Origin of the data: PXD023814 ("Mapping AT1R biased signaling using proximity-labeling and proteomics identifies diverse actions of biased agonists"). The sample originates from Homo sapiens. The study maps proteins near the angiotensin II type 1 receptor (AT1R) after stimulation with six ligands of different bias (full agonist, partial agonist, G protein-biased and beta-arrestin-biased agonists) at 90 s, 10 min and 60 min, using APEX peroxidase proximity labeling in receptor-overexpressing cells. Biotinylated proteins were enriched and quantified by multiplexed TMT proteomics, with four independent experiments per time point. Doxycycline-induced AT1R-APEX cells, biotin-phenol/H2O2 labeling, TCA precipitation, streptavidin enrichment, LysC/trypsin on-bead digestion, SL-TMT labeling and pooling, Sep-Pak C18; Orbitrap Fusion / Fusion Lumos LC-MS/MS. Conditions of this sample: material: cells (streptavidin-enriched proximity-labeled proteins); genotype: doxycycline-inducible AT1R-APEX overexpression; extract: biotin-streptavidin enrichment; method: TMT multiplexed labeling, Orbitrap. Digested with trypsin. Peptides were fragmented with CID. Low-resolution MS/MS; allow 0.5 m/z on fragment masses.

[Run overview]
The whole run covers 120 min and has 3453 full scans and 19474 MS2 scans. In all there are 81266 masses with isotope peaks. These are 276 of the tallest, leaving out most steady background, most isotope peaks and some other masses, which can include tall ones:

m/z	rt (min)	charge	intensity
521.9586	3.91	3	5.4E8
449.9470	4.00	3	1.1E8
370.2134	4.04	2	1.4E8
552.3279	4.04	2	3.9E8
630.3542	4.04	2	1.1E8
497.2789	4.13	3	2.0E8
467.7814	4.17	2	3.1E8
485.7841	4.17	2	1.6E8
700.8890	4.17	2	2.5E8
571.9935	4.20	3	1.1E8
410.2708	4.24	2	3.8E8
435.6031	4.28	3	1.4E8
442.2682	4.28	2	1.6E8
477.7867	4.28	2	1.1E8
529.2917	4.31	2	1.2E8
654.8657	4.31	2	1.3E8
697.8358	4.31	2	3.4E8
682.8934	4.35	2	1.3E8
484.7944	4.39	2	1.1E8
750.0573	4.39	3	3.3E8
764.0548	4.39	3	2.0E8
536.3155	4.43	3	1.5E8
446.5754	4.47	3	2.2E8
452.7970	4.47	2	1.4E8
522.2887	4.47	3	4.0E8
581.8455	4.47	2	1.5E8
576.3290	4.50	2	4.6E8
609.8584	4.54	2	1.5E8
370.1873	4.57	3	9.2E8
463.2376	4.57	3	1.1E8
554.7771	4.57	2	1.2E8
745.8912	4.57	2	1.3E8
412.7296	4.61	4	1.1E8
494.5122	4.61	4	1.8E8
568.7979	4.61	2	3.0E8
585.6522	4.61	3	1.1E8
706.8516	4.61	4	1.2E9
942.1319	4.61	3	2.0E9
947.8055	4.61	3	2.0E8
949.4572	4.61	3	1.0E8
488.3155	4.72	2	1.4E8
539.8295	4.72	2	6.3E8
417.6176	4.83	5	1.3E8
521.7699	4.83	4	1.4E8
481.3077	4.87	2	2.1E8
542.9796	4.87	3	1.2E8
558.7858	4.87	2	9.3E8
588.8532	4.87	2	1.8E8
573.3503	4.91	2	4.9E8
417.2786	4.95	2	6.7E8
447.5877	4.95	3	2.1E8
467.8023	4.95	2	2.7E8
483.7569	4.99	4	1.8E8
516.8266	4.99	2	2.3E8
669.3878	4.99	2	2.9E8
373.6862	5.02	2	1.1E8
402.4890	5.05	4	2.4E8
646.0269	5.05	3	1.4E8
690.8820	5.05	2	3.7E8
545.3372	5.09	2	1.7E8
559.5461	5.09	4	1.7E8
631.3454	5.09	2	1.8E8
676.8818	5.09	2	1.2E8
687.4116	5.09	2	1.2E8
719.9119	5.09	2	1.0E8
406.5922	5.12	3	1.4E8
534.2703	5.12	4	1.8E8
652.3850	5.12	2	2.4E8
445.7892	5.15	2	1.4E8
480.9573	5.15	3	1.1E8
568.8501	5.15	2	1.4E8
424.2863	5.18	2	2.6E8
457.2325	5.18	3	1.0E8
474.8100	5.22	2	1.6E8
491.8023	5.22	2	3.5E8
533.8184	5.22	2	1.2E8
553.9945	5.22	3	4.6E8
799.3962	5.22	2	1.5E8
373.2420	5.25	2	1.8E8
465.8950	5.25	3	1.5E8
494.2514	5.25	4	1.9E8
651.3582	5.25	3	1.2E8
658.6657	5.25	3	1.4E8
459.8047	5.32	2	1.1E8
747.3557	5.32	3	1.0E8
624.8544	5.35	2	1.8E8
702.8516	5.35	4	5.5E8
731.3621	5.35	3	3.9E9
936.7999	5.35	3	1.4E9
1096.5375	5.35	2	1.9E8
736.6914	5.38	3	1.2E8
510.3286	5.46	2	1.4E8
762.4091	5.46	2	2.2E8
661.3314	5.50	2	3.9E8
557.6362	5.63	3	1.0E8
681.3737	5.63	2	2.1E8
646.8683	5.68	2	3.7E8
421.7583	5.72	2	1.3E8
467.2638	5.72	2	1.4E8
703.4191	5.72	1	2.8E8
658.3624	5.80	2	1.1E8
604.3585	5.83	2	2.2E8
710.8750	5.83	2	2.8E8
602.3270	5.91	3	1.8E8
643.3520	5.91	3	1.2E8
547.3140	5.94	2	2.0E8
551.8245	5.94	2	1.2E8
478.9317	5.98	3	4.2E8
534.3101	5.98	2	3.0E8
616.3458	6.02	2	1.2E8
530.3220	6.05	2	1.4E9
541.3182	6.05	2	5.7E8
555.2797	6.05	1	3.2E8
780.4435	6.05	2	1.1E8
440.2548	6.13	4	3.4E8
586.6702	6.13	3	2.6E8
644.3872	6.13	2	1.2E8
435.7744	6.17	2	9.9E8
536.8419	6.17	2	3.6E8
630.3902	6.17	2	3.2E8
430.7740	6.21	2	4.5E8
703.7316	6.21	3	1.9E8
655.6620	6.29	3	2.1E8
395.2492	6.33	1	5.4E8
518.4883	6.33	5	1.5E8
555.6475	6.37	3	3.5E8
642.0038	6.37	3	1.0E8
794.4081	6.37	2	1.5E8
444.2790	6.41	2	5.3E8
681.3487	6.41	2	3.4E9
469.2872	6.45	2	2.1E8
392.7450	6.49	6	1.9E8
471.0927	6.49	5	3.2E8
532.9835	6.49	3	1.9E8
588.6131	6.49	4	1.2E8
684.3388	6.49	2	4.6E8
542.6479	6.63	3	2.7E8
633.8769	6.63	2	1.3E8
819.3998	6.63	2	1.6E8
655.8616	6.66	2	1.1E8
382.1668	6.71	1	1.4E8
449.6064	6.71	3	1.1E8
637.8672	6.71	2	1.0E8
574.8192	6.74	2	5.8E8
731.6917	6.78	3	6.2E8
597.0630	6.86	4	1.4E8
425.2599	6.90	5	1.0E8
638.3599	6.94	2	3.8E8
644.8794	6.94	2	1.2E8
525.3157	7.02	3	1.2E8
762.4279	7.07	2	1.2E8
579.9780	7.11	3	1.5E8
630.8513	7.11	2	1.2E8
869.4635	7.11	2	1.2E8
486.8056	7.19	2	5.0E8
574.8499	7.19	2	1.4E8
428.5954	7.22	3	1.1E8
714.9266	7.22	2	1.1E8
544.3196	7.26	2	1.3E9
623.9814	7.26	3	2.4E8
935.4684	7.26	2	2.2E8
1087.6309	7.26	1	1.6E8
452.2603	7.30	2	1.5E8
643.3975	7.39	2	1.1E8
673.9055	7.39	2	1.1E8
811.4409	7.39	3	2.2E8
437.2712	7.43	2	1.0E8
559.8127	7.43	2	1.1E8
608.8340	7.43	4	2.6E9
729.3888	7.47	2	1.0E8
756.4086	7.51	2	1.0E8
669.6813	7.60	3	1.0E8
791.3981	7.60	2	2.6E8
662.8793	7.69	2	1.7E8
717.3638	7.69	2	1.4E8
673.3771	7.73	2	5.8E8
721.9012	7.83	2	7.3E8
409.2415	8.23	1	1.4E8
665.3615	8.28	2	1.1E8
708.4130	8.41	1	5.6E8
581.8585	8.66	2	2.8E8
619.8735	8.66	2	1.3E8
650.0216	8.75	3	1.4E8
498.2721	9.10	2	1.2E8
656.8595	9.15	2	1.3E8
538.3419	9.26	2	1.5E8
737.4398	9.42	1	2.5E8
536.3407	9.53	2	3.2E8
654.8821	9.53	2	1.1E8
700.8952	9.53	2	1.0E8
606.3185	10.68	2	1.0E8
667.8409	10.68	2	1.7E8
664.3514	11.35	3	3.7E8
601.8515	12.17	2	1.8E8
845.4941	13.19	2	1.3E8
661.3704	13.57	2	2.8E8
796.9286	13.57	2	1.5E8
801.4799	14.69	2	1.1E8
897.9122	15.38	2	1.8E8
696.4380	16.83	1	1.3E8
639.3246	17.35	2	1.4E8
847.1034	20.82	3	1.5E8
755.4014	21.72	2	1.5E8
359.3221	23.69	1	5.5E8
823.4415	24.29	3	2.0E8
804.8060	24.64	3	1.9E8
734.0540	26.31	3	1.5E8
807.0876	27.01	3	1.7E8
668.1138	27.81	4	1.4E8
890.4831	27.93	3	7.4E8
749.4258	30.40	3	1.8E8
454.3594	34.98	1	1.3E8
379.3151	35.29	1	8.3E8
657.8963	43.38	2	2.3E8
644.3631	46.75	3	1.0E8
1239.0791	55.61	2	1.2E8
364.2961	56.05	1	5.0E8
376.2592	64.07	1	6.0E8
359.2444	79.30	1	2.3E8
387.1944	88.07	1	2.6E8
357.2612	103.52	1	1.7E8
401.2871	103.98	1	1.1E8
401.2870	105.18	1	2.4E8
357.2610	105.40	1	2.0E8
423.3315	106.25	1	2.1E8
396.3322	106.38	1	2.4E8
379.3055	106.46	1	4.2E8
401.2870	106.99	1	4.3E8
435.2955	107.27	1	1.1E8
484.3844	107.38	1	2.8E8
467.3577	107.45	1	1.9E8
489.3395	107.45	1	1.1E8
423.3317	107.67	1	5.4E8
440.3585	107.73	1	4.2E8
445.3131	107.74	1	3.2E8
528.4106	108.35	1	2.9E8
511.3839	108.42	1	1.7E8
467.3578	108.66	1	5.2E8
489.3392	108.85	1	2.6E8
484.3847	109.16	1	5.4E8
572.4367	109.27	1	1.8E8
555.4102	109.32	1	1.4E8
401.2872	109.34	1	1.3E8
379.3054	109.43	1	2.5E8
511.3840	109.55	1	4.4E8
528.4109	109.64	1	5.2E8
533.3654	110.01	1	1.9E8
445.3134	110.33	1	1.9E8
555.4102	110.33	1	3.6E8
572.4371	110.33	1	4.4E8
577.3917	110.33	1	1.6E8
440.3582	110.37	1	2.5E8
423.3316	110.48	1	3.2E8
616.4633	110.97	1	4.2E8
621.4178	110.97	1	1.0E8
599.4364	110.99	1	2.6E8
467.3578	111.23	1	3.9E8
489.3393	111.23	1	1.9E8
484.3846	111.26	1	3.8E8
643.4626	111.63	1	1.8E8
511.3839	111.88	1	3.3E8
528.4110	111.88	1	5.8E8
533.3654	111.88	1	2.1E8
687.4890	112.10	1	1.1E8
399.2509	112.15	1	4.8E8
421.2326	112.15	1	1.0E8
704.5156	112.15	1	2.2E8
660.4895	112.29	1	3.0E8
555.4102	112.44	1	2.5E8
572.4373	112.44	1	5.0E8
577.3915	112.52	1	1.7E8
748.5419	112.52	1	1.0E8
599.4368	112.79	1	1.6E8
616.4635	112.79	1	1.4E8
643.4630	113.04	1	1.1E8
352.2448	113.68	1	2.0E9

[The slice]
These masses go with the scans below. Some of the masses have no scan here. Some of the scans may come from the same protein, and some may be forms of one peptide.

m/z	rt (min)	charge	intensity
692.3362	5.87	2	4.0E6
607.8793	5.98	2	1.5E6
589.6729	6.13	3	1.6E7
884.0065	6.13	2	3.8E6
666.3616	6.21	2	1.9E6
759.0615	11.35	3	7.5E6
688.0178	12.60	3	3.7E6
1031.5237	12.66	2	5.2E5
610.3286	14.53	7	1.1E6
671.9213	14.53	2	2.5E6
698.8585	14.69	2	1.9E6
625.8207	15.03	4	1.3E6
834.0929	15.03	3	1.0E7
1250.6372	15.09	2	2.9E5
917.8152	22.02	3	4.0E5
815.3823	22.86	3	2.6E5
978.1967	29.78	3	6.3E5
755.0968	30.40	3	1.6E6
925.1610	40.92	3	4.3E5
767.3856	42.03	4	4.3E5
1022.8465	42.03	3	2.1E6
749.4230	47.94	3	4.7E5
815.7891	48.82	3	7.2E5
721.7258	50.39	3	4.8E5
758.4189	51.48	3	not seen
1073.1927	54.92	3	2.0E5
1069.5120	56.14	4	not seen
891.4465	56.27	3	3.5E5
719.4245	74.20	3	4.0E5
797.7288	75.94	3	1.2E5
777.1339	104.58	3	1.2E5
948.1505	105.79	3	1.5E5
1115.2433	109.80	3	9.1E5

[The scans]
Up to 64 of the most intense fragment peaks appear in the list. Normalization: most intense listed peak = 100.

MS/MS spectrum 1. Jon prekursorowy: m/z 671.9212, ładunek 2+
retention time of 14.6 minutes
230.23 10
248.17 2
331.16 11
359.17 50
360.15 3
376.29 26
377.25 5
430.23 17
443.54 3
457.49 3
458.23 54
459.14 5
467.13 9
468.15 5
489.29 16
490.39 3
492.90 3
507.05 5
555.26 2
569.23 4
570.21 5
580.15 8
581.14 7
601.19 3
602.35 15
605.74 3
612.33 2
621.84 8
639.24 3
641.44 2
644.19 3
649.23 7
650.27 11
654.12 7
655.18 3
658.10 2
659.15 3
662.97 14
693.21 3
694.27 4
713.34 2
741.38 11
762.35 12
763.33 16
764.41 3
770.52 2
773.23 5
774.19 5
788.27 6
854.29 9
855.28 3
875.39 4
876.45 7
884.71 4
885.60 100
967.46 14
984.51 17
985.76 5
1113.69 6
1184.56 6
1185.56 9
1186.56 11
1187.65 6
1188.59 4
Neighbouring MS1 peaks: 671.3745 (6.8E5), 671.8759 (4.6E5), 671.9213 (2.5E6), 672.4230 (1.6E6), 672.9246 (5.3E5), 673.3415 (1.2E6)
Fragment matches: 331.16 is a1, 359.17 is b1, 360.15 is b1+i, 376.29 is y1, 377.25 is y1+i, 430.23 is a2, 458.23 is b2, 459.14 is b2+i, 489.29 is y2, 490.39 is y2+i, 492.90 is y7(2+), 555.26 is b3, 602.35 is y3, 612.33 is b4, 662.97 is precursor-18(2+), 741.38 is b5, 770.52 is y5-18, 854.29 is b6, 855.28 is b6+i, 885.60 is y6, 967.46 is b7, 984.51 is y7
Ranked matches:
1) (+229.16)-EVPGELIK(+229.16), confident, 99%
Protein: Dedicator of cytokinesis protein 11 (DOCK11, Q5JSL3)

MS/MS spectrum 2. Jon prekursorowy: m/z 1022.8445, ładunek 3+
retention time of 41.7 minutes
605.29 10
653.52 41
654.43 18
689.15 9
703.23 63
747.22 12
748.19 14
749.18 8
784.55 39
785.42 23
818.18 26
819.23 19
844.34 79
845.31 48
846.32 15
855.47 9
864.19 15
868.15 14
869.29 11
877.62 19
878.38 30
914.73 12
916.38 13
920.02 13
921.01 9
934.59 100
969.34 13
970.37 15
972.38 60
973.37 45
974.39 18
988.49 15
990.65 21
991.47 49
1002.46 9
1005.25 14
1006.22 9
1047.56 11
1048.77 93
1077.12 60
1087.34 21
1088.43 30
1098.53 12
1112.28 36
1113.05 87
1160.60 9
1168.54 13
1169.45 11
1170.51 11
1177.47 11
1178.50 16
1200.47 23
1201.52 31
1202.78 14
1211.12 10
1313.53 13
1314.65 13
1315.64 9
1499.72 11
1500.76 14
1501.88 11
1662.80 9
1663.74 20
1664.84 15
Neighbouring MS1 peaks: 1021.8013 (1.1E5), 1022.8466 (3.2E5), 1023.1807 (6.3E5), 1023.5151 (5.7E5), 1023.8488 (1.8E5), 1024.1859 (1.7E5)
Fragment matches: 653.52 is b10(2+), 703.23 is b11(2+), 747.22 is b4 or y6, 784.55 is b12(2+), 818.18 is b5, 844.34 is y7, 845.31 is y7+i, 877.62 is b13(2+), 972.38 is y9 or b7, 990.65 is b15(2+) or y17-18(2+), 1087.34 is y10, 1112.28 is b18(2+), 1160.60 is b19(2+) or y21(2+), 1168.54 is b9, 1169.45 is b9+i, 1200.47 is y11, 1313.53 is y12, 1314.65 is y12+i, 1499.72 is y13, 1662.80 is y14
Ranked matches:
1) (+229.16)-C(+57.02)EVEAPGPVHVYWLLDGAPVQDTER, confident, 99%
Protein: Inactive tyrosine-protein kinase 7 (PTK7, Q13308)

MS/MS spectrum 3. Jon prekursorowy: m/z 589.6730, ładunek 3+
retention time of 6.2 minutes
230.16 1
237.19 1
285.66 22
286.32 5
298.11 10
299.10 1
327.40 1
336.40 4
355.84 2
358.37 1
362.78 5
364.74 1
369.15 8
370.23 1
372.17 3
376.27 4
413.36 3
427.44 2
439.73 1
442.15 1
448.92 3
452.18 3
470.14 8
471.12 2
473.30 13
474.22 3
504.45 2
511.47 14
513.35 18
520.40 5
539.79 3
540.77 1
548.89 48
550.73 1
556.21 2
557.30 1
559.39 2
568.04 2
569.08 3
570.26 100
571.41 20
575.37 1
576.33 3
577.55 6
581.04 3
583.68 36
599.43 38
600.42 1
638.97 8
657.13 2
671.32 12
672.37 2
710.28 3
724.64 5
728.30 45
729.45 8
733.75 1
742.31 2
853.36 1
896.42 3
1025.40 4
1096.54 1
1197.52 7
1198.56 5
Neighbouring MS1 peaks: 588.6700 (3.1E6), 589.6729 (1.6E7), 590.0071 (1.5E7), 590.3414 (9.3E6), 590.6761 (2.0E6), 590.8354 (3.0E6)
Fragment matches: 285.66 is y3(2+), 372.17 is b2, 376.27 is y1, 413.36 is b7(2+), 473.30 is y2, 474.22 is y2+i, 511.47 is y8-18(2+), 513.35 is b9(2+), 520.40 is y8(2+), 539.79 is b10-18(2+), 548.89 is b10(2+), 570.26 is y3, 571.41 is y3+i, 583.68 is precursor-18(3+), 599.43 is b11(2+), 638.97 is b12-18(2+), 671.32 is y4, 672.37 is y4+i, 710.28 is b6-18, 728.30 is b6, 729.45 is b6+i, 896.42 is b8, 1025.40 is b9, 1096.54 is b10, 1197.52 is b11, 1198.56 is b11+i
Ranked matches:
1) (+229.16)-AAPSTAPAEATPPK(+229.16), confident, 99%
Protein: BAG family molecular chaperone regulator 3 (BAG3, O95817)

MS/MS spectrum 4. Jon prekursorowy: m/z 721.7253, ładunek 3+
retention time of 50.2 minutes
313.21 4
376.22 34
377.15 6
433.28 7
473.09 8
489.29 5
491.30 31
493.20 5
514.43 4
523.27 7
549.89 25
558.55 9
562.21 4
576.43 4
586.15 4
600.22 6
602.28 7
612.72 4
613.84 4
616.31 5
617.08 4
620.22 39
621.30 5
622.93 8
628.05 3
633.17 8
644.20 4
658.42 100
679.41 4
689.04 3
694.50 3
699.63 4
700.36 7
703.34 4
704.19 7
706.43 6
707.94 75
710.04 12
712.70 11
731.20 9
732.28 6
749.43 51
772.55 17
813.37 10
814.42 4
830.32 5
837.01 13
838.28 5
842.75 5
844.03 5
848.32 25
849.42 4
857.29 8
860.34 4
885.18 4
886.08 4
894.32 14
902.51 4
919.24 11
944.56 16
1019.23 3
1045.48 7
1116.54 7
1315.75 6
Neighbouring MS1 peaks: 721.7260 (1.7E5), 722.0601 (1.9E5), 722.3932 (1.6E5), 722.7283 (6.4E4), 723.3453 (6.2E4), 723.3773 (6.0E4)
Fragment matches: 376.22 is y1, 377.15 is y1+i, 473.09 is y2-18 or b6(2+), 491.30 is y2, 523.27 is b7(2+), 549.89 is b8-18(2+), 558.55 is b8(2+), 602.28 is y3-18, 620.22 is y3, 621.30 is y3+i, 622.93 is b9(2+), 658.42 is b10(2+), 700.36 is b4, 707.94 is b11(2+), 731.20 is y4-18, 749.43 is y4, 772.55 is b12(2+), 813.37 is b5, 814.42 is b5+i, 830.32 is y5-18, 837.01 is b13(2+), 848.32 is y5, 849.42 is y5+i, 894.32 is b14(2+), 919.24 is y6, 944.56 is b6, 1045.48 is b7, 1116.54 is b8, 1315.75 is b10
Ranked matches:
1) (+229.16)-IEEVLMTAQAVEEDK(+229.16), confident, 99%
Protein: Rho guanine nucleotide exchange factor 12 (ARHGEF12, Q9NZN5)

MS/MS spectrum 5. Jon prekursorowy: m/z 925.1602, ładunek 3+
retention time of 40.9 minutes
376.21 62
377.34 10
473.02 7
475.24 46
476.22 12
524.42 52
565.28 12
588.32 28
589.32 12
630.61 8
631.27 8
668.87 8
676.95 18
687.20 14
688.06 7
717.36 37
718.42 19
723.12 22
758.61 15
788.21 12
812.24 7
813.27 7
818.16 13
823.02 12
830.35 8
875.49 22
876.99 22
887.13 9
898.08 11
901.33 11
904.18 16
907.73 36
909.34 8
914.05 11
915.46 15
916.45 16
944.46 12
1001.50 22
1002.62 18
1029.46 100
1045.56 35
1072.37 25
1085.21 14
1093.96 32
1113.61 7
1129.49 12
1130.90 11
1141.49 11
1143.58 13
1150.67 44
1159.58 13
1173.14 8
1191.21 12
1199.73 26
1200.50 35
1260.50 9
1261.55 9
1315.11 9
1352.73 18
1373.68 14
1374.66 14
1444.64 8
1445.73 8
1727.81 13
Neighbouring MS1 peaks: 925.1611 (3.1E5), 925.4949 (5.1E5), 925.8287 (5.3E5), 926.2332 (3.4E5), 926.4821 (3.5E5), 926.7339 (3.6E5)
Fragment matches: 376.21 is y1, 377.34 is y1+i, 475.24 is y2, 476.22 is y2+i, 565.28 is y8(2+) or b8(2+), 588.32 is y3, 589.32 is y3+i, 687.20 is b10(2+), 717.36 is y4, 718.42 is y4+i, 723.12 is b11(2+), 758.61 is b12(2+), 818.16 is b5, 823.02 is y13(2+) or b13(2+), 830.35 is y5, 887.13 is b14(2+), 901.33 is b6-18, 915.46 is b15(2+), 944.46 is y6, 1001.50 is y7, 1002.62 is y7+i, 1029.46 is b17(2+), 1093.96 is b18(2+), 1129.49 is b8, 1199.73 is b20(2+), 1260.50 is b9, 1261.55 is b9+i, 1373.68 is b10, 1374.66 is b10+i, 1444.64 is b11, 1445.73 is b11+i
Ranked matches:
1) (+229.16)-NEC(+57.02)GQTPLMIAAEQGNLEIVK(+229.16), confident, 99%
Protein: Kinase D-interacting substrate of 220 kDa (KIDINS220, Q9ULH0)

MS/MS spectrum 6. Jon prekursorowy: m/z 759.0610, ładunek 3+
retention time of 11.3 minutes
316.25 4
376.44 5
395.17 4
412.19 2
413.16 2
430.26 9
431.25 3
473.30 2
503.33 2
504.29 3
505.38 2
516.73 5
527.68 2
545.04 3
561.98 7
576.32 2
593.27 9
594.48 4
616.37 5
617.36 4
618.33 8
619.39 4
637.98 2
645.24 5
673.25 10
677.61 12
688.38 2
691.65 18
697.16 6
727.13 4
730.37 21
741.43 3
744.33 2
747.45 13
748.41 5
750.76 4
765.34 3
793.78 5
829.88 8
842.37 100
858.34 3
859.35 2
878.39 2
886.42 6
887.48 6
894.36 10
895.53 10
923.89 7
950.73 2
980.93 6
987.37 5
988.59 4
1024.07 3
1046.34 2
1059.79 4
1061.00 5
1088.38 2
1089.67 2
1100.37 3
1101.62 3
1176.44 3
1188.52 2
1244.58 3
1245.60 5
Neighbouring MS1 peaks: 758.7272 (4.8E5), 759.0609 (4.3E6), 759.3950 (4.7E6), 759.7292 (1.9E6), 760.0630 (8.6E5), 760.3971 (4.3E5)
Fragment matches: 503.33 is b3, 504.29 is y2, 618.33 is y3, 619.39 is y3+i, 691.65 is b12(2+), 730.37 is b6, 747.45 is y4, 748.41 is y4+i, 886.42 is b15(2+), 894.36 is y5, 987.37 is b8, 1244.58 is b11
Ranked matches:
1) (+229.16)-SGEGGLQELSGHFENQK(+229.16), confident, 99%
Protein: Drebrin (DBN1, Q16643)

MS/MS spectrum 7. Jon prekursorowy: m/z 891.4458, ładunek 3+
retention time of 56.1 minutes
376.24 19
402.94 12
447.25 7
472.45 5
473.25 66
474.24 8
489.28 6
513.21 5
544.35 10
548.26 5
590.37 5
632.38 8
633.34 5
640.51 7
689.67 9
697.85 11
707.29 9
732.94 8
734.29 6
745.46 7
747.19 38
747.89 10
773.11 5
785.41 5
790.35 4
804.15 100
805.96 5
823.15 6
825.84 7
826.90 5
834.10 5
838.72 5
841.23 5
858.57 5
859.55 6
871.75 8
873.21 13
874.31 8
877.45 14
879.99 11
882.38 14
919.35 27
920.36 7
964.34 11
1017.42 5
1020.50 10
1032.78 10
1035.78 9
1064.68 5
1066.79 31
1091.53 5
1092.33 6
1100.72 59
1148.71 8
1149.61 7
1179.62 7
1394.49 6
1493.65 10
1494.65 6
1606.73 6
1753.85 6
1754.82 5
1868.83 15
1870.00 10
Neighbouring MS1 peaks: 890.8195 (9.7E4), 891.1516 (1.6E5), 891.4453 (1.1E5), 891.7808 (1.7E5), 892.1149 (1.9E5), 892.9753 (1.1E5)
Fragment matches: 376.24 is y1, 402.94 is y5(2+), 473.25 is y2, 474.24 is y2+i, 513.21 is b3, 544.35 is y3, 590.37 is y8(2+), 697.85 is b10(2+) or y10(2+), 707.29 is y4, 745.46 is a5, 747.19 is b11(2+), 804.15 is b12(2+), 877.45 is b13(2+), 919.35 is y6, 920.36 is y6+i, 1017.42 is b7, 1066.79 is y7, 1091.53 is b17-18(2+), 1100.72 is b17(2+), 1179.62 is y8, 1394.49 is b10, 1493.65 is b11, 1494.65 is b11+i, 1606.73 is b12, 1753.85 is b13, 1754.82 is b13+i, 1868.83 is b14, 1870.00 is b14+i
Ranked matches:
1) (+229.16)-SPVEMDEDFDVIFDPYAPK(+229.16), confident, 99%
Protein: Supervillin (SVIL, O95425)

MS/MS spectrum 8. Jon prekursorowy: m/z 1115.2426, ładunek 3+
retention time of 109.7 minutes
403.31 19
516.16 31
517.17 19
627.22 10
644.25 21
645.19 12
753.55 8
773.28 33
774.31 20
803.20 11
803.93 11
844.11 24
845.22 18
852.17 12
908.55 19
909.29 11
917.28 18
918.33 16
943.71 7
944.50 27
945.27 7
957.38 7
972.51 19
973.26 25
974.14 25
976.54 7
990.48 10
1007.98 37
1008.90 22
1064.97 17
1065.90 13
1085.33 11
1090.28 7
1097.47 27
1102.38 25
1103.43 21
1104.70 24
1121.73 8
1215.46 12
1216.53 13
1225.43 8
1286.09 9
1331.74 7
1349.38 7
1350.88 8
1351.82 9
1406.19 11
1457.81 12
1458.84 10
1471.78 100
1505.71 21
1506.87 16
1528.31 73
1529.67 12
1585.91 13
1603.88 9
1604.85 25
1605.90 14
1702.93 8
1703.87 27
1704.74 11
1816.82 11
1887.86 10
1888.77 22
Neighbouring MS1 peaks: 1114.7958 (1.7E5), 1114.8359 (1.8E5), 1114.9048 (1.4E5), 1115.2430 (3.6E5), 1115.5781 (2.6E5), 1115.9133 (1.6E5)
Fragment matches: 403.31 is y3 or b5(2+), 516.16 is y4, 627.22 is y5-17, 644.25 is y5, 773.28 is y6, 774.31 is y6+i, 852.17 is b15(2+), 909.29 is b16(2+), 944.50 is b17(2+), 957.38 is b7-18, 973.26 is y8 or b18(2+), 1064.97 is b20(2+), 1085.33 is y9-17, 1090.28 is b8, 1102.38 is y9, 1103.43 is y9+i, 1121.73 is b21(2+), 1215.46 is y10, 1286.09 is b24(2+), 1349.38 is b11, 1350.88 is b25(2+), 1703.87 is b15, 1704.74 is b15+i, 1816.82 is b16, 1887.86 is b17
Ranked matches:
1) (+229.16)-SQ(+0.98)DDEIGDGTTGVVVLAGALLEEAEQLLDR, likely, 70%
2) none of these, unlikely, 30%
Protein: T-complex protein 1 subunit epsilon (CCT5, P48643), if the peptide is right

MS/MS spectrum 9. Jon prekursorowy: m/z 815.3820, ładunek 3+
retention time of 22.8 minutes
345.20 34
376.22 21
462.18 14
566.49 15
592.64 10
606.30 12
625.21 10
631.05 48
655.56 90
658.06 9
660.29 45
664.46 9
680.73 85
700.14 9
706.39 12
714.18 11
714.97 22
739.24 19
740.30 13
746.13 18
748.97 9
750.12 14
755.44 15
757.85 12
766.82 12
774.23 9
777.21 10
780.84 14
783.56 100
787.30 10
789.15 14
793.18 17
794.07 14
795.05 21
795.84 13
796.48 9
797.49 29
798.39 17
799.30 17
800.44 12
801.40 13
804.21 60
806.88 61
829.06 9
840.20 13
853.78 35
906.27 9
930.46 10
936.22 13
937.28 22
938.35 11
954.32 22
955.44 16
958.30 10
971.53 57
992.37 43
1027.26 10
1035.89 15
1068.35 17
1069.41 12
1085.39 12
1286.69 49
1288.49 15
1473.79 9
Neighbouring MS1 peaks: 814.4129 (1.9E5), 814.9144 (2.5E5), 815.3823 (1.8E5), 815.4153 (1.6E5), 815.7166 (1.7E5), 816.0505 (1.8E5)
Fragment matches: 462.18 is y4, 592.64 is y10(2+), 625.21 is y5, 680.73 is b9(2+), 739.24 is y6, 746.13 is b10(2+), 840.20 is y7, 853.78 is b12(2+), 937.28 is y8-17, 938.35 is y8-17+i, 954.32 is y8, 955.44 is y8+i, 992.37 is b14(2+), 1035.89 is b15(2+), 1085.39 is y9
Ranked matches:
1) (+229.16)-YYVPSYEEVMNTNYSEAR, probable, 90%
Protein: Transmembrane protein 51 (TMEM51, Q9NW97)

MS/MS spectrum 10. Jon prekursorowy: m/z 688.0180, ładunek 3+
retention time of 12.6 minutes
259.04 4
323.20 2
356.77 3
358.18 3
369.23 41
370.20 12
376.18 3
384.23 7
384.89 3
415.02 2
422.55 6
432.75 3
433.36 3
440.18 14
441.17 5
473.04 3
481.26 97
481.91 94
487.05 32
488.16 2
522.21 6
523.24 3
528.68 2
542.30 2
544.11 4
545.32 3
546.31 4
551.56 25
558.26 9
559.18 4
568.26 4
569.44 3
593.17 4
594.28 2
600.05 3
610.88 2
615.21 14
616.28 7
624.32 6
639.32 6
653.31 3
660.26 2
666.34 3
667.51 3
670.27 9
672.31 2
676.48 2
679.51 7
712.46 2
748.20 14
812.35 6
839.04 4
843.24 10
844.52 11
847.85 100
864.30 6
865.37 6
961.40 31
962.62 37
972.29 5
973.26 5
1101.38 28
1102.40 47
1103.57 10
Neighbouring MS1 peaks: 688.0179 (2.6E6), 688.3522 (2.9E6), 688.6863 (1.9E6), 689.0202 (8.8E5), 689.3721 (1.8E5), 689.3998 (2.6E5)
Fragment matches: 369.23 is y3, 370.20 is y3+i, 432.75 is y8(2+), 440.18 is y4, 441.17 is y4+i, 481.26 is y9(2+), 487.05 is b2, 488.16 is b2+i, 551.56 is b8(2+), 558.26 is b3, 559.18 is b3+i, 568.26 is y5, 615.21 is b4, 616.28 is b4+i, 748.20 is b12(2+), 843.24 is b6, 847.85 is b14(2+), 864.30 is y8, 961.40 is y9, 972.29 is b7, 1101.38 is b8
Ranked matches:
1) (+229.16)-AWAGPMEEPPQAQAPPR, confident, 99%
Protein: Drebrin (DBN1, Q16643)

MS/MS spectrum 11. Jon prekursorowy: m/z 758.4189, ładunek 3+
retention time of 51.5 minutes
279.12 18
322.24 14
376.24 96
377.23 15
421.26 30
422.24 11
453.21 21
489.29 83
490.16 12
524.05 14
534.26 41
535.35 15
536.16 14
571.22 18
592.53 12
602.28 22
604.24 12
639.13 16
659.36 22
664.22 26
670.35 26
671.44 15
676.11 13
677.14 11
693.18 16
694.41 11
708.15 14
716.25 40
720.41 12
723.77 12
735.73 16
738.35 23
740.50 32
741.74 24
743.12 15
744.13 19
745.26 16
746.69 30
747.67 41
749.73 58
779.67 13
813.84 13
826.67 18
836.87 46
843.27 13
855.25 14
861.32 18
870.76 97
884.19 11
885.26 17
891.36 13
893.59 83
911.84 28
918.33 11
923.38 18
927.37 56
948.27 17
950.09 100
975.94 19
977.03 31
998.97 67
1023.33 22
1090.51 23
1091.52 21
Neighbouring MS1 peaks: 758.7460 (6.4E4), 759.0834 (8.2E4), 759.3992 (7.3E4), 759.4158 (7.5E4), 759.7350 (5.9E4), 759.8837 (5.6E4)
Fragment matches: 322.24 is y2, 421.26 is y3, 422.24 is y3+i, 534.26 is y4, 535.35 is y4+i, 571.22 is b3, 592.53 is b9(2+), 602.28 is y10(2+), 670.35 is b4, 813.84 is b13(2+), 870.76 is b14(2+), 927.37 is b15(2+), 1090.51 is y9
Ranked matches:
1) (+229.16)-VIEVGNNDIDDVNIIVFR, probable, 90%
Protein: BOS complex subunit NOMO1 (NOMO1, Q15155) (or a close relative)

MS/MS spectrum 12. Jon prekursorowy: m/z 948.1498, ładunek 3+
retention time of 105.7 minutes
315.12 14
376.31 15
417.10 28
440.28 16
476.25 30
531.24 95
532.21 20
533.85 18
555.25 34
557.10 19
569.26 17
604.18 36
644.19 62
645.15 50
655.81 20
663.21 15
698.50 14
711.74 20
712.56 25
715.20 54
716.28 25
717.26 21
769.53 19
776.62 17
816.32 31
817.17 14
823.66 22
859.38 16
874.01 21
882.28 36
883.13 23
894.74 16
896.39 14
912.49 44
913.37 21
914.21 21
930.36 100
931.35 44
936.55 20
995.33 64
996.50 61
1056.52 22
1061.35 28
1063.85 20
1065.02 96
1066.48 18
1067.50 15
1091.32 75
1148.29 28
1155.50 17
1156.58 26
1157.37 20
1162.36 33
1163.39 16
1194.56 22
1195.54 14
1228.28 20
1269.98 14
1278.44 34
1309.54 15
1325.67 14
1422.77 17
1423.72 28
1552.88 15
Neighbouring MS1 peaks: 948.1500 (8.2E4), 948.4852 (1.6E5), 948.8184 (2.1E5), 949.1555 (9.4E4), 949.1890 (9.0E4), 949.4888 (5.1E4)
Fragment matches: 417.10 is y3, 440.28 is b2, 531.24 is y4 or y9(2+), 555.25 is b3, 644.19 is y5, 711.74 is b11(2+), 715.20 is y6, 716.28 is y6+i, 816.32 is y7, 817.17 is y7+i, 882.28 is b6, 883.13 is b6+i, 930.36 is y8, 931.35 is y8+i, 995.33 is b7, 1061.35 is y9, 1066.48 is b8, 1156.58 is b19(2+), 1162.36 is y10, 1163.39 is y10+i, 1194.56 is b9, 1195.54 is b9+i, 1278.44 is b21(2+), 1309.54 is b10, 1325.67 is b22-18(2+)
Ranked matches:
1) (+229.16)-PLDPETIAQDIEETMNTALNELR, confident, 99%
Protein: SLIT-ROBO Rho GTPase-activating protein 1 (SRGAP1, Q7Z6B7)

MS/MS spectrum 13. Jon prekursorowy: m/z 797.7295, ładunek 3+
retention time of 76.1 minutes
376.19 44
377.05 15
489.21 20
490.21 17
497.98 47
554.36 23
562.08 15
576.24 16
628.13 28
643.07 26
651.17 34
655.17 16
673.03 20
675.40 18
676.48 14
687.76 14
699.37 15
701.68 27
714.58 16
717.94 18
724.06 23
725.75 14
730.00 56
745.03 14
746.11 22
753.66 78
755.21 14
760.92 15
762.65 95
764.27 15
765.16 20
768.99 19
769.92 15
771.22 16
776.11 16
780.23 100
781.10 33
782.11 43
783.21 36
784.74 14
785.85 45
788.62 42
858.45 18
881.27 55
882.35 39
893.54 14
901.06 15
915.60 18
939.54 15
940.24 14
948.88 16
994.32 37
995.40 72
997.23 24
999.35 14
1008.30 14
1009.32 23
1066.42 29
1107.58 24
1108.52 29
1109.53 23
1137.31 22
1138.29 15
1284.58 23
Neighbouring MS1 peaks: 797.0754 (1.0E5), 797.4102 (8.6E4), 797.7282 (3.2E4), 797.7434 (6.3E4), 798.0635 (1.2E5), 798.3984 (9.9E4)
Fragment matches: 643.07 is y11(2+), 651.17 is y6, 699.37 is y12(2+), 730.00 is b16(3+), 762.65 is b17(3+), 764.27 is y7, 782.11 is b4, 881.27 is b5, 882.35 is b5+i, 939.54 is b13(2+), 994.32 is b6, 997.23 is b14(2+), 1008.30 is y9, 1107.58 is b7, 1137.31 is y10, 1138.29 is y10+i, 1284.58 is y11
Ranked matches:
1) (+229.16)-FFEEVLLFEDELHDHGVS, confident, 99%
Protein: TIP41-like protein (TIPRL, O75663)

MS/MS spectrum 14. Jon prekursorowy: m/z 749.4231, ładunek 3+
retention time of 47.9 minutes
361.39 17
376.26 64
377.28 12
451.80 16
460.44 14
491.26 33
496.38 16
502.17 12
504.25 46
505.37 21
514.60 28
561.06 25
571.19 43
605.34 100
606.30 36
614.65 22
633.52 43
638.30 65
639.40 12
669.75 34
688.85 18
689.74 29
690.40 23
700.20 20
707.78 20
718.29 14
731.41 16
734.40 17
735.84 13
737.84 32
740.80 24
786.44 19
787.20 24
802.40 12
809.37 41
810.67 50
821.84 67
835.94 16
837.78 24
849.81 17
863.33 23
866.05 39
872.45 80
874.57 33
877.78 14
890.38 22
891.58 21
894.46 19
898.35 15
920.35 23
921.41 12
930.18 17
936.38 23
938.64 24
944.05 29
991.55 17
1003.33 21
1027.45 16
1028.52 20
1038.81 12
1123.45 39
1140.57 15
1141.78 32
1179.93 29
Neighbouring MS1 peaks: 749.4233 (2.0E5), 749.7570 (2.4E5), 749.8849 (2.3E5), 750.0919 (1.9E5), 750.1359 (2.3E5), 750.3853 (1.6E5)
Fragment matches: 376.26 is y1, 377.28 is y1+i, 504.25 is y2, 571.19 is b8(2+), 605.34 is y3, 606.30 is y3+i, 614.65 is b9(2+), 638.30 is b4-18, 639.40 is b4-18+i, 669.75 is b10-18(2+), 718.29 is y4, 731.41 is y11(2+), 821.84 is b13(2+), 890.38 is y6, 898.35 is b6, 1027.45 is b7, 1140.57 is b8
Ranked matches:
1) (+229.16)-LAELELELSEGDITQK(+229.16), confident, 99%
Protein: Disco-interacting protein 2 homolog B (DIP2B, Q9P265) (or a close relative)

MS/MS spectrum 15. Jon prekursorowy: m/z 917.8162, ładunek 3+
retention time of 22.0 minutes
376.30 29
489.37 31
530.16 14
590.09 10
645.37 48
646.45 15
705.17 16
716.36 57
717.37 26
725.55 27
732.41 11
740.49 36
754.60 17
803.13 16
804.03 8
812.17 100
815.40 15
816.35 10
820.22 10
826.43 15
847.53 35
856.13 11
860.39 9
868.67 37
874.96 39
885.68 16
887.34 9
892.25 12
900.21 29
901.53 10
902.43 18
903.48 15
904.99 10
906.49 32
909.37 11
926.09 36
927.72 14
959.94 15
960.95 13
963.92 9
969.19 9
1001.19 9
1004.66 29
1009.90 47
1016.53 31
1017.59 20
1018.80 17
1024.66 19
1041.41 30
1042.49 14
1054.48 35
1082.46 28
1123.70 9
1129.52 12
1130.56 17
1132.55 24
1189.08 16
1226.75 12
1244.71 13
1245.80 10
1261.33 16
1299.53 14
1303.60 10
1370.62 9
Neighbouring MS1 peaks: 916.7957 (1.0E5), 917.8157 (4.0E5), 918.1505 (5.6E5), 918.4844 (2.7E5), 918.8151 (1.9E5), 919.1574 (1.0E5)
Fragment matches: 376.30 is y1, 489.37 is y2, 530.16 is b3, 645.37 is y4, 646.45 is y4+i, 716.36 is y5, 717.37 is y5+i, 740.49 is b5, 754.60 is b12(2+), 812.17 is b13(2+), 815.40 is y6, 816.35 is y6+i, 856.13 is y14(2+), 868.67 is b14(2+), 902.43 is y7, 909.37 is b7-17, 959.94 is b16-18(2+), 969.19 is b16(2+), 1016.53 is y8, 1017.59 is y8+i, 1041.41 is b8, 1042.49 is b8+i, 1082.46 is b19(2+), 1129.52 is y9, 1244.71 is y10, 1245.80 is y10+i, 1370.62 is b11
Ranked matches:
1) (+229.16)-GENPLADDQSNHDINSVAGVLK(+229.16), confident, 99%
Protein: SLIT-ROBO Rho GTPase-activating protein 1 (SRGAP1, Q7Z6B7)

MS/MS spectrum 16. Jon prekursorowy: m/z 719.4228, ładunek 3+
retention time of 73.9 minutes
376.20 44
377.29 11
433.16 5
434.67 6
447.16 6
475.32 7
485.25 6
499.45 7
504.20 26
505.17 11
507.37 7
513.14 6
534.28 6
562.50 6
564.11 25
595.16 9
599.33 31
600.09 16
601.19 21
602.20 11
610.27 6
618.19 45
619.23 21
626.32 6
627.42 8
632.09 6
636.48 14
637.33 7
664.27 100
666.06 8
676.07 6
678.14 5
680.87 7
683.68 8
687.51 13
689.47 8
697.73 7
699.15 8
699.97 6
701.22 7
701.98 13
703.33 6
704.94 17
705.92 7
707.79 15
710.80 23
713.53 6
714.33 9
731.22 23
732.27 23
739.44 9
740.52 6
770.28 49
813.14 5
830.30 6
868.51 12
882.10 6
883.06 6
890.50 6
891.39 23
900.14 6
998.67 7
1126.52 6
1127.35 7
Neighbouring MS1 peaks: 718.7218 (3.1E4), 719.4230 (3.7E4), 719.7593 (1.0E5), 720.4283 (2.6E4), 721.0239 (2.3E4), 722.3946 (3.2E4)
Fragment matches: 376.20 is y1, 377.29 is y1+i, 485.25 is a3, 504.20 is y2, 505.17 is y2+i, 564.11 is b8(2+), 599.33 is b9(2+), 601.19 is y3-17, 602.20 is y3-17+i, 618.19 is y3, 619.23 is y3+i, 626.32 is b4, 664.27 is b10(2+), 714.33 is y4-17, 731.22 is y4, 739.44 is b5, 770.28 is b12(2+), 868.51 is b6, 891.39 is b14(2+), 1126.52 is b8
Ranked matches:
1) (+229.16)-LVALLEEEAEVINQK(+229.16), confident, 99%
Protein: Bcl-2-like protein 12 (BCL2L12, Q9HB09)

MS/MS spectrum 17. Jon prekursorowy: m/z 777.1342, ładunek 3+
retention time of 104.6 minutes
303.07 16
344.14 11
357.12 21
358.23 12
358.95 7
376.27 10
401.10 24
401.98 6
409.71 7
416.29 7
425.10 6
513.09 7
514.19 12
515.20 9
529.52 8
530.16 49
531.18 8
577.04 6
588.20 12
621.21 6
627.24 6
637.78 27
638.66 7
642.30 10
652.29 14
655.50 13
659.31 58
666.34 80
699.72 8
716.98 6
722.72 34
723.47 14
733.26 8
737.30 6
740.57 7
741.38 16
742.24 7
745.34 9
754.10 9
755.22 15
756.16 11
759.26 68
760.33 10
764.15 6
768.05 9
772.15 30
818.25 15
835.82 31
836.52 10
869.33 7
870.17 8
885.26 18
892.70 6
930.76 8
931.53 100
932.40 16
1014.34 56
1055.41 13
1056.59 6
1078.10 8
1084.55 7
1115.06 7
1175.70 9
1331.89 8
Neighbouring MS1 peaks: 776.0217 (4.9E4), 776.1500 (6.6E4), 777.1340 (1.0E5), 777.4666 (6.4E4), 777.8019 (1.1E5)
Fragment matches: 303.07 is y2, 416.29 is y3, 513.09 is y4-17, 514.19 is a3, 530.16 is y4, 531.18 is y4+i, 637.78 is b9(2+), 642.30 is y11-18(2+) or y5-17, 655.50 is b4, 659.31 is y5, 666.34 is b10(2+), 699.72 is y12(2+), 722.72 is b11(2+), 755.22 is y6-17, 772.15 is y6, 818.25 is b5, 835.82 is b13(2+), 885.26 is y7, 931.53 is b6, 932.40 is b6+i, 1014.34 is b16(2+), 1055.41 is y9, 1056.59 is y9+i, 1078.10 is b17(2+), 1175.70 is b8, 1331.89 is b10
Ranked matches:
1) (+229.16)-IAQLYLPFVGLLLENIQR, confident, 99%
Protein: Dedicator of cytokinesis protein 11 (DOCK11, Q5JSL3)

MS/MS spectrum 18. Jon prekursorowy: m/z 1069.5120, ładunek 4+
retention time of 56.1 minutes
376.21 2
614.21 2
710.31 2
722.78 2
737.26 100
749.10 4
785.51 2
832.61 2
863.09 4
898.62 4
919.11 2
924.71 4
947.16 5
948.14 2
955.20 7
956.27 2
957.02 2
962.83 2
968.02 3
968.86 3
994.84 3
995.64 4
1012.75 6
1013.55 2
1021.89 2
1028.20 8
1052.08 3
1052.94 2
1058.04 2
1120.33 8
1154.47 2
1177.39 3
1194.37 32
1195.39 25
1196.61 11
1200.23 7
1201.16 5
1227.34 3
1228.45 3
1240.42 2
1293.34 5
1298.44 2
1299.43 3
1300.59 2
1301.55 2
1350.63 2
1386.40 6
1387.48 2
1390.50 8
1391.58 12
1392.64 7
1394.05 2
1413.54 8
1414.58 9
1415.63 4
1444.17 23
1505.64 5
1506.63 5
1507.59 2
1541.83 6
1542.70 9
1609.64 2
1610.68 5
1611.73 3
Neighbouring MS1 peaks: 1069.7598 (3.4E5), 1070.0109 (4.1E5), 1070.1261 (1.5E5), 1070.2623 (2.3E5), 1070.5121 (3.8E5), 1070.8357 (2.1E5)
Fragment matches: 710.31 is y7, 737.26 is b9(2+), 898.62 is b12(2+), 955.20 is b13(2+), 1012.75 is b14(2+), 1194.37 is y11, 1195.39 is y11+i, 1390.50 is y13, 1505.64 is y14, 1506.63 is y14+i
Ranked matches:
1) (+229.16)-APPPVFYNK(+229.16)PPEIDITC(+57.02)WDADPVPEEEEGFEGGD, probable, 90%
Protein: Drebrin (DBN1, Q16643)

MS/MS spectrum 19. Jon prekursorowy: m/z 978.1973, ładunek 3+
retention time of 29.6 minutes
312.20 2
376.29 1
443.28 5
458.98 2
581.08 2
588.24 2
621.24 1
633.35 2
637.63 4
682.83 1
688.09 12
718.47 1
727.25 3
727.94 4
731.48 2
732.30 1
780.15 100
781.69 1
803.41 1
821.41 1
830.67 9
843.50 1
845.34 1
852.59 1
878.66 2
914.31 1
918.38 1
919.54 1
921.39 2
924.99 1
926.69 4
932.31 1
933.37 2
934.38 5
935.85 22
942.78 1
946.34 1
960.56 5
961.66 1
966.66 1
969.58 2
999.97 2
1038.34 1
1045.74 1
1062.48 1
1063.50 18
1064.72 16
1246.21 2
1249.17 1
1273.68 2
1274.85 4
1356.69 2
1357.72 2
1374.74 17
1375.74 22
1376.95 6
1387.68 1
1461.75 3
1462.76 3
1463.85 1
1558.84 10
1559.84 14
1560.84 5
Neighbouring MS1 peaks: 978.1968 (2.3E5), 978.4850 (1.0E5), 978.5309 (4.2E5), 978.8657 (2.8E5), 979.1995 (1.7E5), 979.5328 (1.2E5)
Fragment matches: 443.28 is b2, 688.09 is b11(2+), 727.25 is b12-18(2+), 780.15 is y11(2+), 830.67 is y12(2+), 926.69 is y14-18(2+), 934.38 is b7, 935.85 is y14(2+), 1063.50 is b8, 1273.68 is b10, 1357.72 is b11-17, 1374.74 is b11, 1461.75 is y10, 1558.84 is y11
Ranked matches:
1) (+229.16)-NVPPPSIEPLTPPPQYDEVQEK(+229.16), confident, 99%
Protein: Transmembrane protein 51 (TMEM51, Q9NW97)

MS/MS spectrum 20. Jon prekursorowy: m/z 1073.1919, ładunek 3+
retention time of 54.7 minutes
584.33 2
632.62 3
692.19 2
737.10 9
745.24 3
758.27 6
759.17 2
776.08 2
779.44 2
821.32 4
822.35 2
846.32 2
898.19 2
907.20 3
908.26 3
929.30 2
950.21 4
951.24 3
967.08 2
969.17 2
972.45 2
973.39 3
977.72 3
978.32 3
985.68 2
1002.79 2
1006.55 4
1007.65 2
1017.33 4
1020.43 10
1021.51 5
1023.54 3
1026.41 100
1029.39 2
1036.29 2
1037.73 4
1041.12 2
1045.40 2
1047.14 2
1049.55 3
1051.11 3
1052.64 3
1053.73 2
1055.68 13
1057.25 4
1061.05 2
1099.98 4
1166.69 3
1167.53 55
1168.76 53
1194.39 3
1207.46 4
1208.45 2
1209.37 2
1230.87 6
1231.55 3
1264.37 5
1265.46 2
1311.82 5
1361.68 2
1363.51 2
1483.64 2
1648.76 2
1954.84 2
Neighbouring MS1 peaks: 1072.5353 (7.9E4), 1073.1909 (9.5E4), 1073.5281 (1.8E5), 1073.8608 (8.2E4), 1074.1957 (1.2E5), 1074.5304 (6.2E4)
Fragment matches: 692.19 is y5, 758.27 is b5, 759.17 is b5+i, 821.32 is y6, 822.35 is y6+i, 950.21 is y7, 951.24 is y7+i, 1020.43 is b7, 1021.51 is b7+i, 1026.41 is y17(2+), 1167.53 is b8, 1207.46 is y9, 1208.45 is y9+i, 1264.37 is b9, 1265.46 is b9+i, 1361.68 is b10
Ranked matches:
1) (+229.16)-TLNTVFDFPPPPLDQVQEEEC(+57.02)EVER, probable, 90%
Protein: Rho guanine nucleotide exchange factor 12 (ARHGEF12, Q9NZN5)

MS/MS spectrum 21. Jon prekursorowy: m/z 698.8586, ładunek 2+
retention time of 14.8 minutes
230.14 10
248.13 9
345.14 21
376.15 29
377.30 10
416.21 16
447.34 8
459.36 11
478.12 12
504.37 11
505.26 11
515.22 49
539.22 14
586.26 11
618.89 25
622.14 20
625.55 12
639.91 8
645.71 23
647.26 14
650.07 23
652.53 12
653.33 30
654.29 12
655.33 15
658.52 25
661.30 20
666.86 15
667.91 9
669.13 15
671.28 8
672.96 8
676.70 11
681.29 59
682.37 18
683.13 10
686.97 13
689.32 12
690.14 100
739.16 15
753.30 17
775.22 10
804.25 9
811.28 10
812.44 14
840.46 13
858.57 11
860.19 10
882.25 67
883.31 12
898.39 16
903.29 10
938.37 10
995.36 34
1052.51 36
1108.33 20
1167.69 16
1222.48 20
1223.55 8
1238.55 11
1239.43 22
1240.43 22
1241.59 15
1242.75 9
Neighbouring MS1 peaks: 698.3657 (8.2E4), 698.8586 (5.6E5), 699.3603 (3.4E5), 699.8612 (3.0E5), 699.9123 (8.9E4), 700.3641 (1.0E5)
Fragment matches: 345.14 is b1, 515.22 is y4, 622.14 is b3, 690.14 is precursor-18(2+), 753.30 is b4, 775.22 is y6, 882.25 is b5, 883.31 is b5+i, 938.37 is y7, 995.36 is b6, 1052.51 is y8, 1108.33 is b7, 1222.48 is b8, 1223.55 is b8+i
Ranked matches:
1) (+229.16)-DNYMEILNR, confident, 99%
Protein: Phospholipid-transporting ATPase IH (ATP11A, P98196)

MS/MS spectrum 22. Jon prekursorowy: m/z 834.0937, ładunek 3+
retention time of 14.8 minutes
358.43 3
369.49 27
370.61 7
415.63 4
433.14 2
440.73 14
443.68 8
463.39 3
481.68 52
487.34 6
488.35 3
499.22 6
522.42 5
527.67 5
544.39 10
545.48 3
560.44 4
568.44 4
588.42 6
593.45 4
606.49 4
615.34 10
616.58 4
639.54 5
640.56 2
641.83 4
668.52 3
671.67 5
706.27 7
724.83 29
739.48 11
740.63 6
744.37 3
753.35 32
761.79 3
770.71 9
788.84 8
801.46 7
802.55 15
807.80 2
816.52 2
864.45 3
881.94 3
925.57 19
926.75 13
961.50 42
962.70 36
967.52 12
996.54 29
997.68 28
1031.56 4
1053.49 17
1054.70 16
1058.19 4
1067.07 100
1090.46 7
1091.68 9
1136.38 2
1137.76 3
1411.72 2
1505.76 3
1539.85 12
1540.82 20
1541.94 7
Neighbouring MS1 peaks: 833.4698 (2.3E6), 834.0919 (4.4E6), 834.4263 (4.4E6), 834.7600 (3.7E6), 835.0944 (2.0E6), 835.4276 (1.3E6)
Against scan 10, this peptide measures about 438.23 Da heavier. Shared peaks include scan 10's y3, y5, y8, y9 and y9(2+). Moved by the same mass, divided by the ion's charge: scan 10's b2 to 925.57 (b7 here), b3 to 996.54 (b8 here), b4 to 1053.49 (b9 here), b8 to 1539.85 (b13 here), b8(2+) to 770.71 (b13(2+) here).
Fragment matches: 369.49 is y3, 370.61 is y3+i, 481.68 is y9(2+), 522.42 is b4-18, 568.44 is y5, 639.54 is y6, 640.56 is y6+i, 668.52 is b5, 724.83 is y13(2+), 739.48 is b6, 740.63 is b6+i, 753.35 is y14(2+), 770.71 is b13(2+), 788.84 is y15(2+), 864.45 is y8, 925.57 is b7, 926.75 is b7+i, 961.50 is y9, 996.54 is b8, 1053.49 is b9, 1090.46 is y10, 1091.68 is y21-18(2+), 1539.85 is b13
Ranked matches:
1) (+229.16)-AAAPQAWAGPMEEPPQAQAPPR, confident, 99%
Protein: Drebrin (DBN1, Q16643)

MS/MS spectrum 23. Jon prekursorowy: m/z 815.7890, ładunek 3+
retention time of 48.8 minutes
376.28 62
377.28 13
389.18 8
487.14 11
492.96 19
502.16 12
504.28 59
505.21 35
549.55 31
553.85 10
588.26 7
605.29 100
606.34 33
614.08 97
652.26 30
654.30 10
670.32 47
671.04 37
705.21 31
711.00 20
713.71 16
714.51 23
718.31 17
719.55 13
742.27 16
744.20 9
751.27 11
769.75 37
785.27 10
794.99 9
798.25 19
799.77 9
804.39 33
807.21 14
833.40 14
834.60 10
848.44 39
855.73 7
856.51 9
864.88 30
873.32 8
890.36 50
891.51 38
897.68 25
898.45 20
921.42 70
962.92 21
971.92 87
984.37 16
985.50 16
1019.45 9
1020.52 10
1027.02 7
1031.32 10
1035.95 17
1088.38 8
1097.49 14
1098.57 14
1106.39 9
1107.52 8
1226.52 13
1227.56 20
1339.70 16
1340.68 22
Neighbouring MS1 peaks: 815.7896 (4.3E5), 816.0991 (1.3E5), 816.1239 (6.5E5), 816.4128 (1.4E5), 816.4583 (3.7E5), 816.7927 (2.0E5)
Compared with scan 14, this peptide measures about 199.10 Da heavier. Shared peaks include scan 14's y1, y2, y3, y4 and y6. Moved by the same mass, divided by the ion's charge: scan 14's b6 to 1097.49 (b8 here), b7 to 1226.52 (b9 here), b8 to 1339.70 (b10 here), b8(2+) to 670.32 (b10(2+) here), b9(2+) to 713.71 (b11(2+) here).
Fragment matches: 376.28 is y1, 377.28 is y1+i, 504.28 is y2, 553.85 is y8(2+), 588.26 is y3-17, 605.29 is y3, 606.34 is y3+i, 614.08 is b9(2+), 670.32 is b10(2+), 713.71 is b11(2+), 718.31 is y4, 742.27 is b5, 807.21 is b13(2+), 833.40 is y5, 864.88 is b14(2+), 890.36 is y6, 921.42 is b15(2+), 971.92 is b16(2+), 984.37 is b7, 1019.45 is y7, 1035.95 is b17(2+), 1088.38 is y8-18, 1097.49 is b8, 1106.39 is y8, 1226.52 is b9, 1339.70 is b10
Ranked matches:
1) (+229.16)-AQLAELELELSEGDITQK(+229.16), confident, 99%
Protein: Disco-interacting protein 2 homolog B (DIP2B, Q9P265)

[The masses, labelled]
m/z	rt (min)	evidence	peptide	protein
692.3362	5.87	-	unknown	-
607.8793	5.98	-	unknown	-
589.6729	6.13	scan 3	(+229.16)-AAPSTAPAEATPPK(+229.16)	BAG3
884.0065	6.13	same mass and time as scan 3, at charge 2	(+229.16)-AAPSTAPAEATPPK(+229.16)	BAG3
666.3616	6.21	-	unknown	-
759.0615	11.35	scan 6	(+229.16)-SGEGGLQELSGHFENQK(+229.16)	DBN1
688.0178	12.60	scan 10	(+229.16)-AWAGPMEEPPQAQAPPR	DBN1
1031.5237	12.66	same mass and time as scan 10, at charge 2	(+229.16)-AWAGPMEEPPQAQAPPR	DBN1
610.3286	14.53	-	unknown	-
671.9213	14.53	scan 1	(+229.16)-EVPGELIK(+229.16)	DOCK11
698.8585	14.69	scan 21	(+229.16)-DNYMEILNR	ATP11A
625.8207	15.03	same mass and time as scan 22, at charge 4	(+229.16)-AAAPQAWAGPMEEPPQAQAPPR	DBN1
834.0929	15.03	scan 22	(+229.16)-AAAPQAWAGPMEEPPQAQAPPR	DBN1
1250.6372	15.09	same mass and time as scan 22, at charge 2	(+229.16)-AAAPQAWAGPMEEPPQAQAPPR	DBN1
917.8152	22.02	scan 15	(+229.16)-GENPLADDQSNHDINSVAGVLK(+229.16)	SRGAP1
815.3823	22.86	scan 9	(+229.16)-YYVPSYEEVMNTNYSEAR	TMEM51
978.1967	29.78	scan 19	(+229.16)-NVPPPSIEPLTPPPQYDEVQEK(+229.16)	TMEM51
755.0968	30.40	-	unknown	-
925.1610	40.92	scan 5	(+229.16)-NEC(+57.02)GQTPLMIAAEQGNLEIVK(+229.16)	KIDINS220
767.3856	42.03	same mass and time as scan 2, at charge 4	(+229.16)-C(+57.02)EVEAPGPVHVYWLLDGAPVQDTER	PTK7
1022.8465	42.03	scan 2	(+229.16)-C(+57.02)EVEAPGPVHVYWLLDGAPVQDTER	PTK7
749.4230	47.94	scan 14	(+229.16)-LAELELELSEGDITQK(+229.16)	DIP2B (or a close relative)
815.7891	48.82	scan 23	(+229.16)-AQLAELELELSEGDITQK(+229.16)	DIP2B
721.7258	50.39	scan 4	(+229.16)-IEEVLMTAQAVEEDK(+229.16)	ARHGEF12
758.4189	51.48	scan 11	(+229.16)-VIEVGNNDIDDVNIIVFR	NOMO1 (or a close relative)
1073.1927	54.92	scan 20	(+229.16)-TLNTVFDFPPPPLDQVQEEEC(+57.02)EVER	ARHGEF12
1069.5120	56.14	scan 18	(+229.16)-APPPVFYNK(+229.16)PPEIDITC(+57.02)WDADPVPEEEEGFEGGD	DBN1
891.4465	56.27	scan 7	(+229.16)-SPVEMDEDFDVIFDPYAPK(+229.16)	SVIL
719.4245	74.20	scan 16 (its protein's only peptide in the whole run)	(+229.16)-LVALLEEEAEVINQK(+229.16)	BCL2L12 (rests on one peptide)
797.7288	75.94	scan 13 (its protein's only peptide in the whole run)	(+229.16)-FFEEVLLFEDELHDHGVS	TIPRL (rests on one peptide)
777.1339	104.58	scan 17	(+229.16)-IAQLYLPFVGLLLENIQR	DOCK11
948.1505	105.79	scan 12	(+229.16)-PLDPETIAQDIEETMNTALNELR	SRGAP1
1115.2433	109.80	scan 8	(+229.16)-SQ(+0.98)DDEIGDGTTGVVVLAGALLEEAEQLLDR (uncertain)	CCT5, if the peptide is right

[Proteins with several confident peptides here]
- Scans 1 and 17: 2 peptides of Dedicator of cytokinesis protein 11 (DOCK11, Q5JSL3). These scans cover residues 844-851 and 1163-1180 of its 2073 residues.
- Scans 4 and 20: 2 peptides of Rho guanine nucleotide exchange factor 12 (ARHGEF12, Q9NZN5). These scans cover residues 526-540 and 706-730 of its 1544 residues.
- Scans 6, 10, 18 and 22: 4 peptides of Drebrin (DBN1, Q16643). These scans cover residues 46-62, 391-412 and 616-649 of its 649 residues.
- Scans 9 and 19: 2 peptides of Transmembrane protein 51 (TMEM51, Q9NW97). These scans cover residues 129-146 and 224-245 of its 253 residues.
- Scans 12 and 15: 2 peptides of SLIT-ROBO Rho GTPase-activating protein 1 (SRGAP1, Q7Z6B7). These scans cover residues 560-581 and 952-974 of its 1085 residues.
- Scans 14 and 23: 2 peptides of Disco-interacting protein 2 homolog B (DIP2B, Q9P265). These scans cover residues 22-39 of its 1576 residues. 1 of the peptides could also come from a close relative.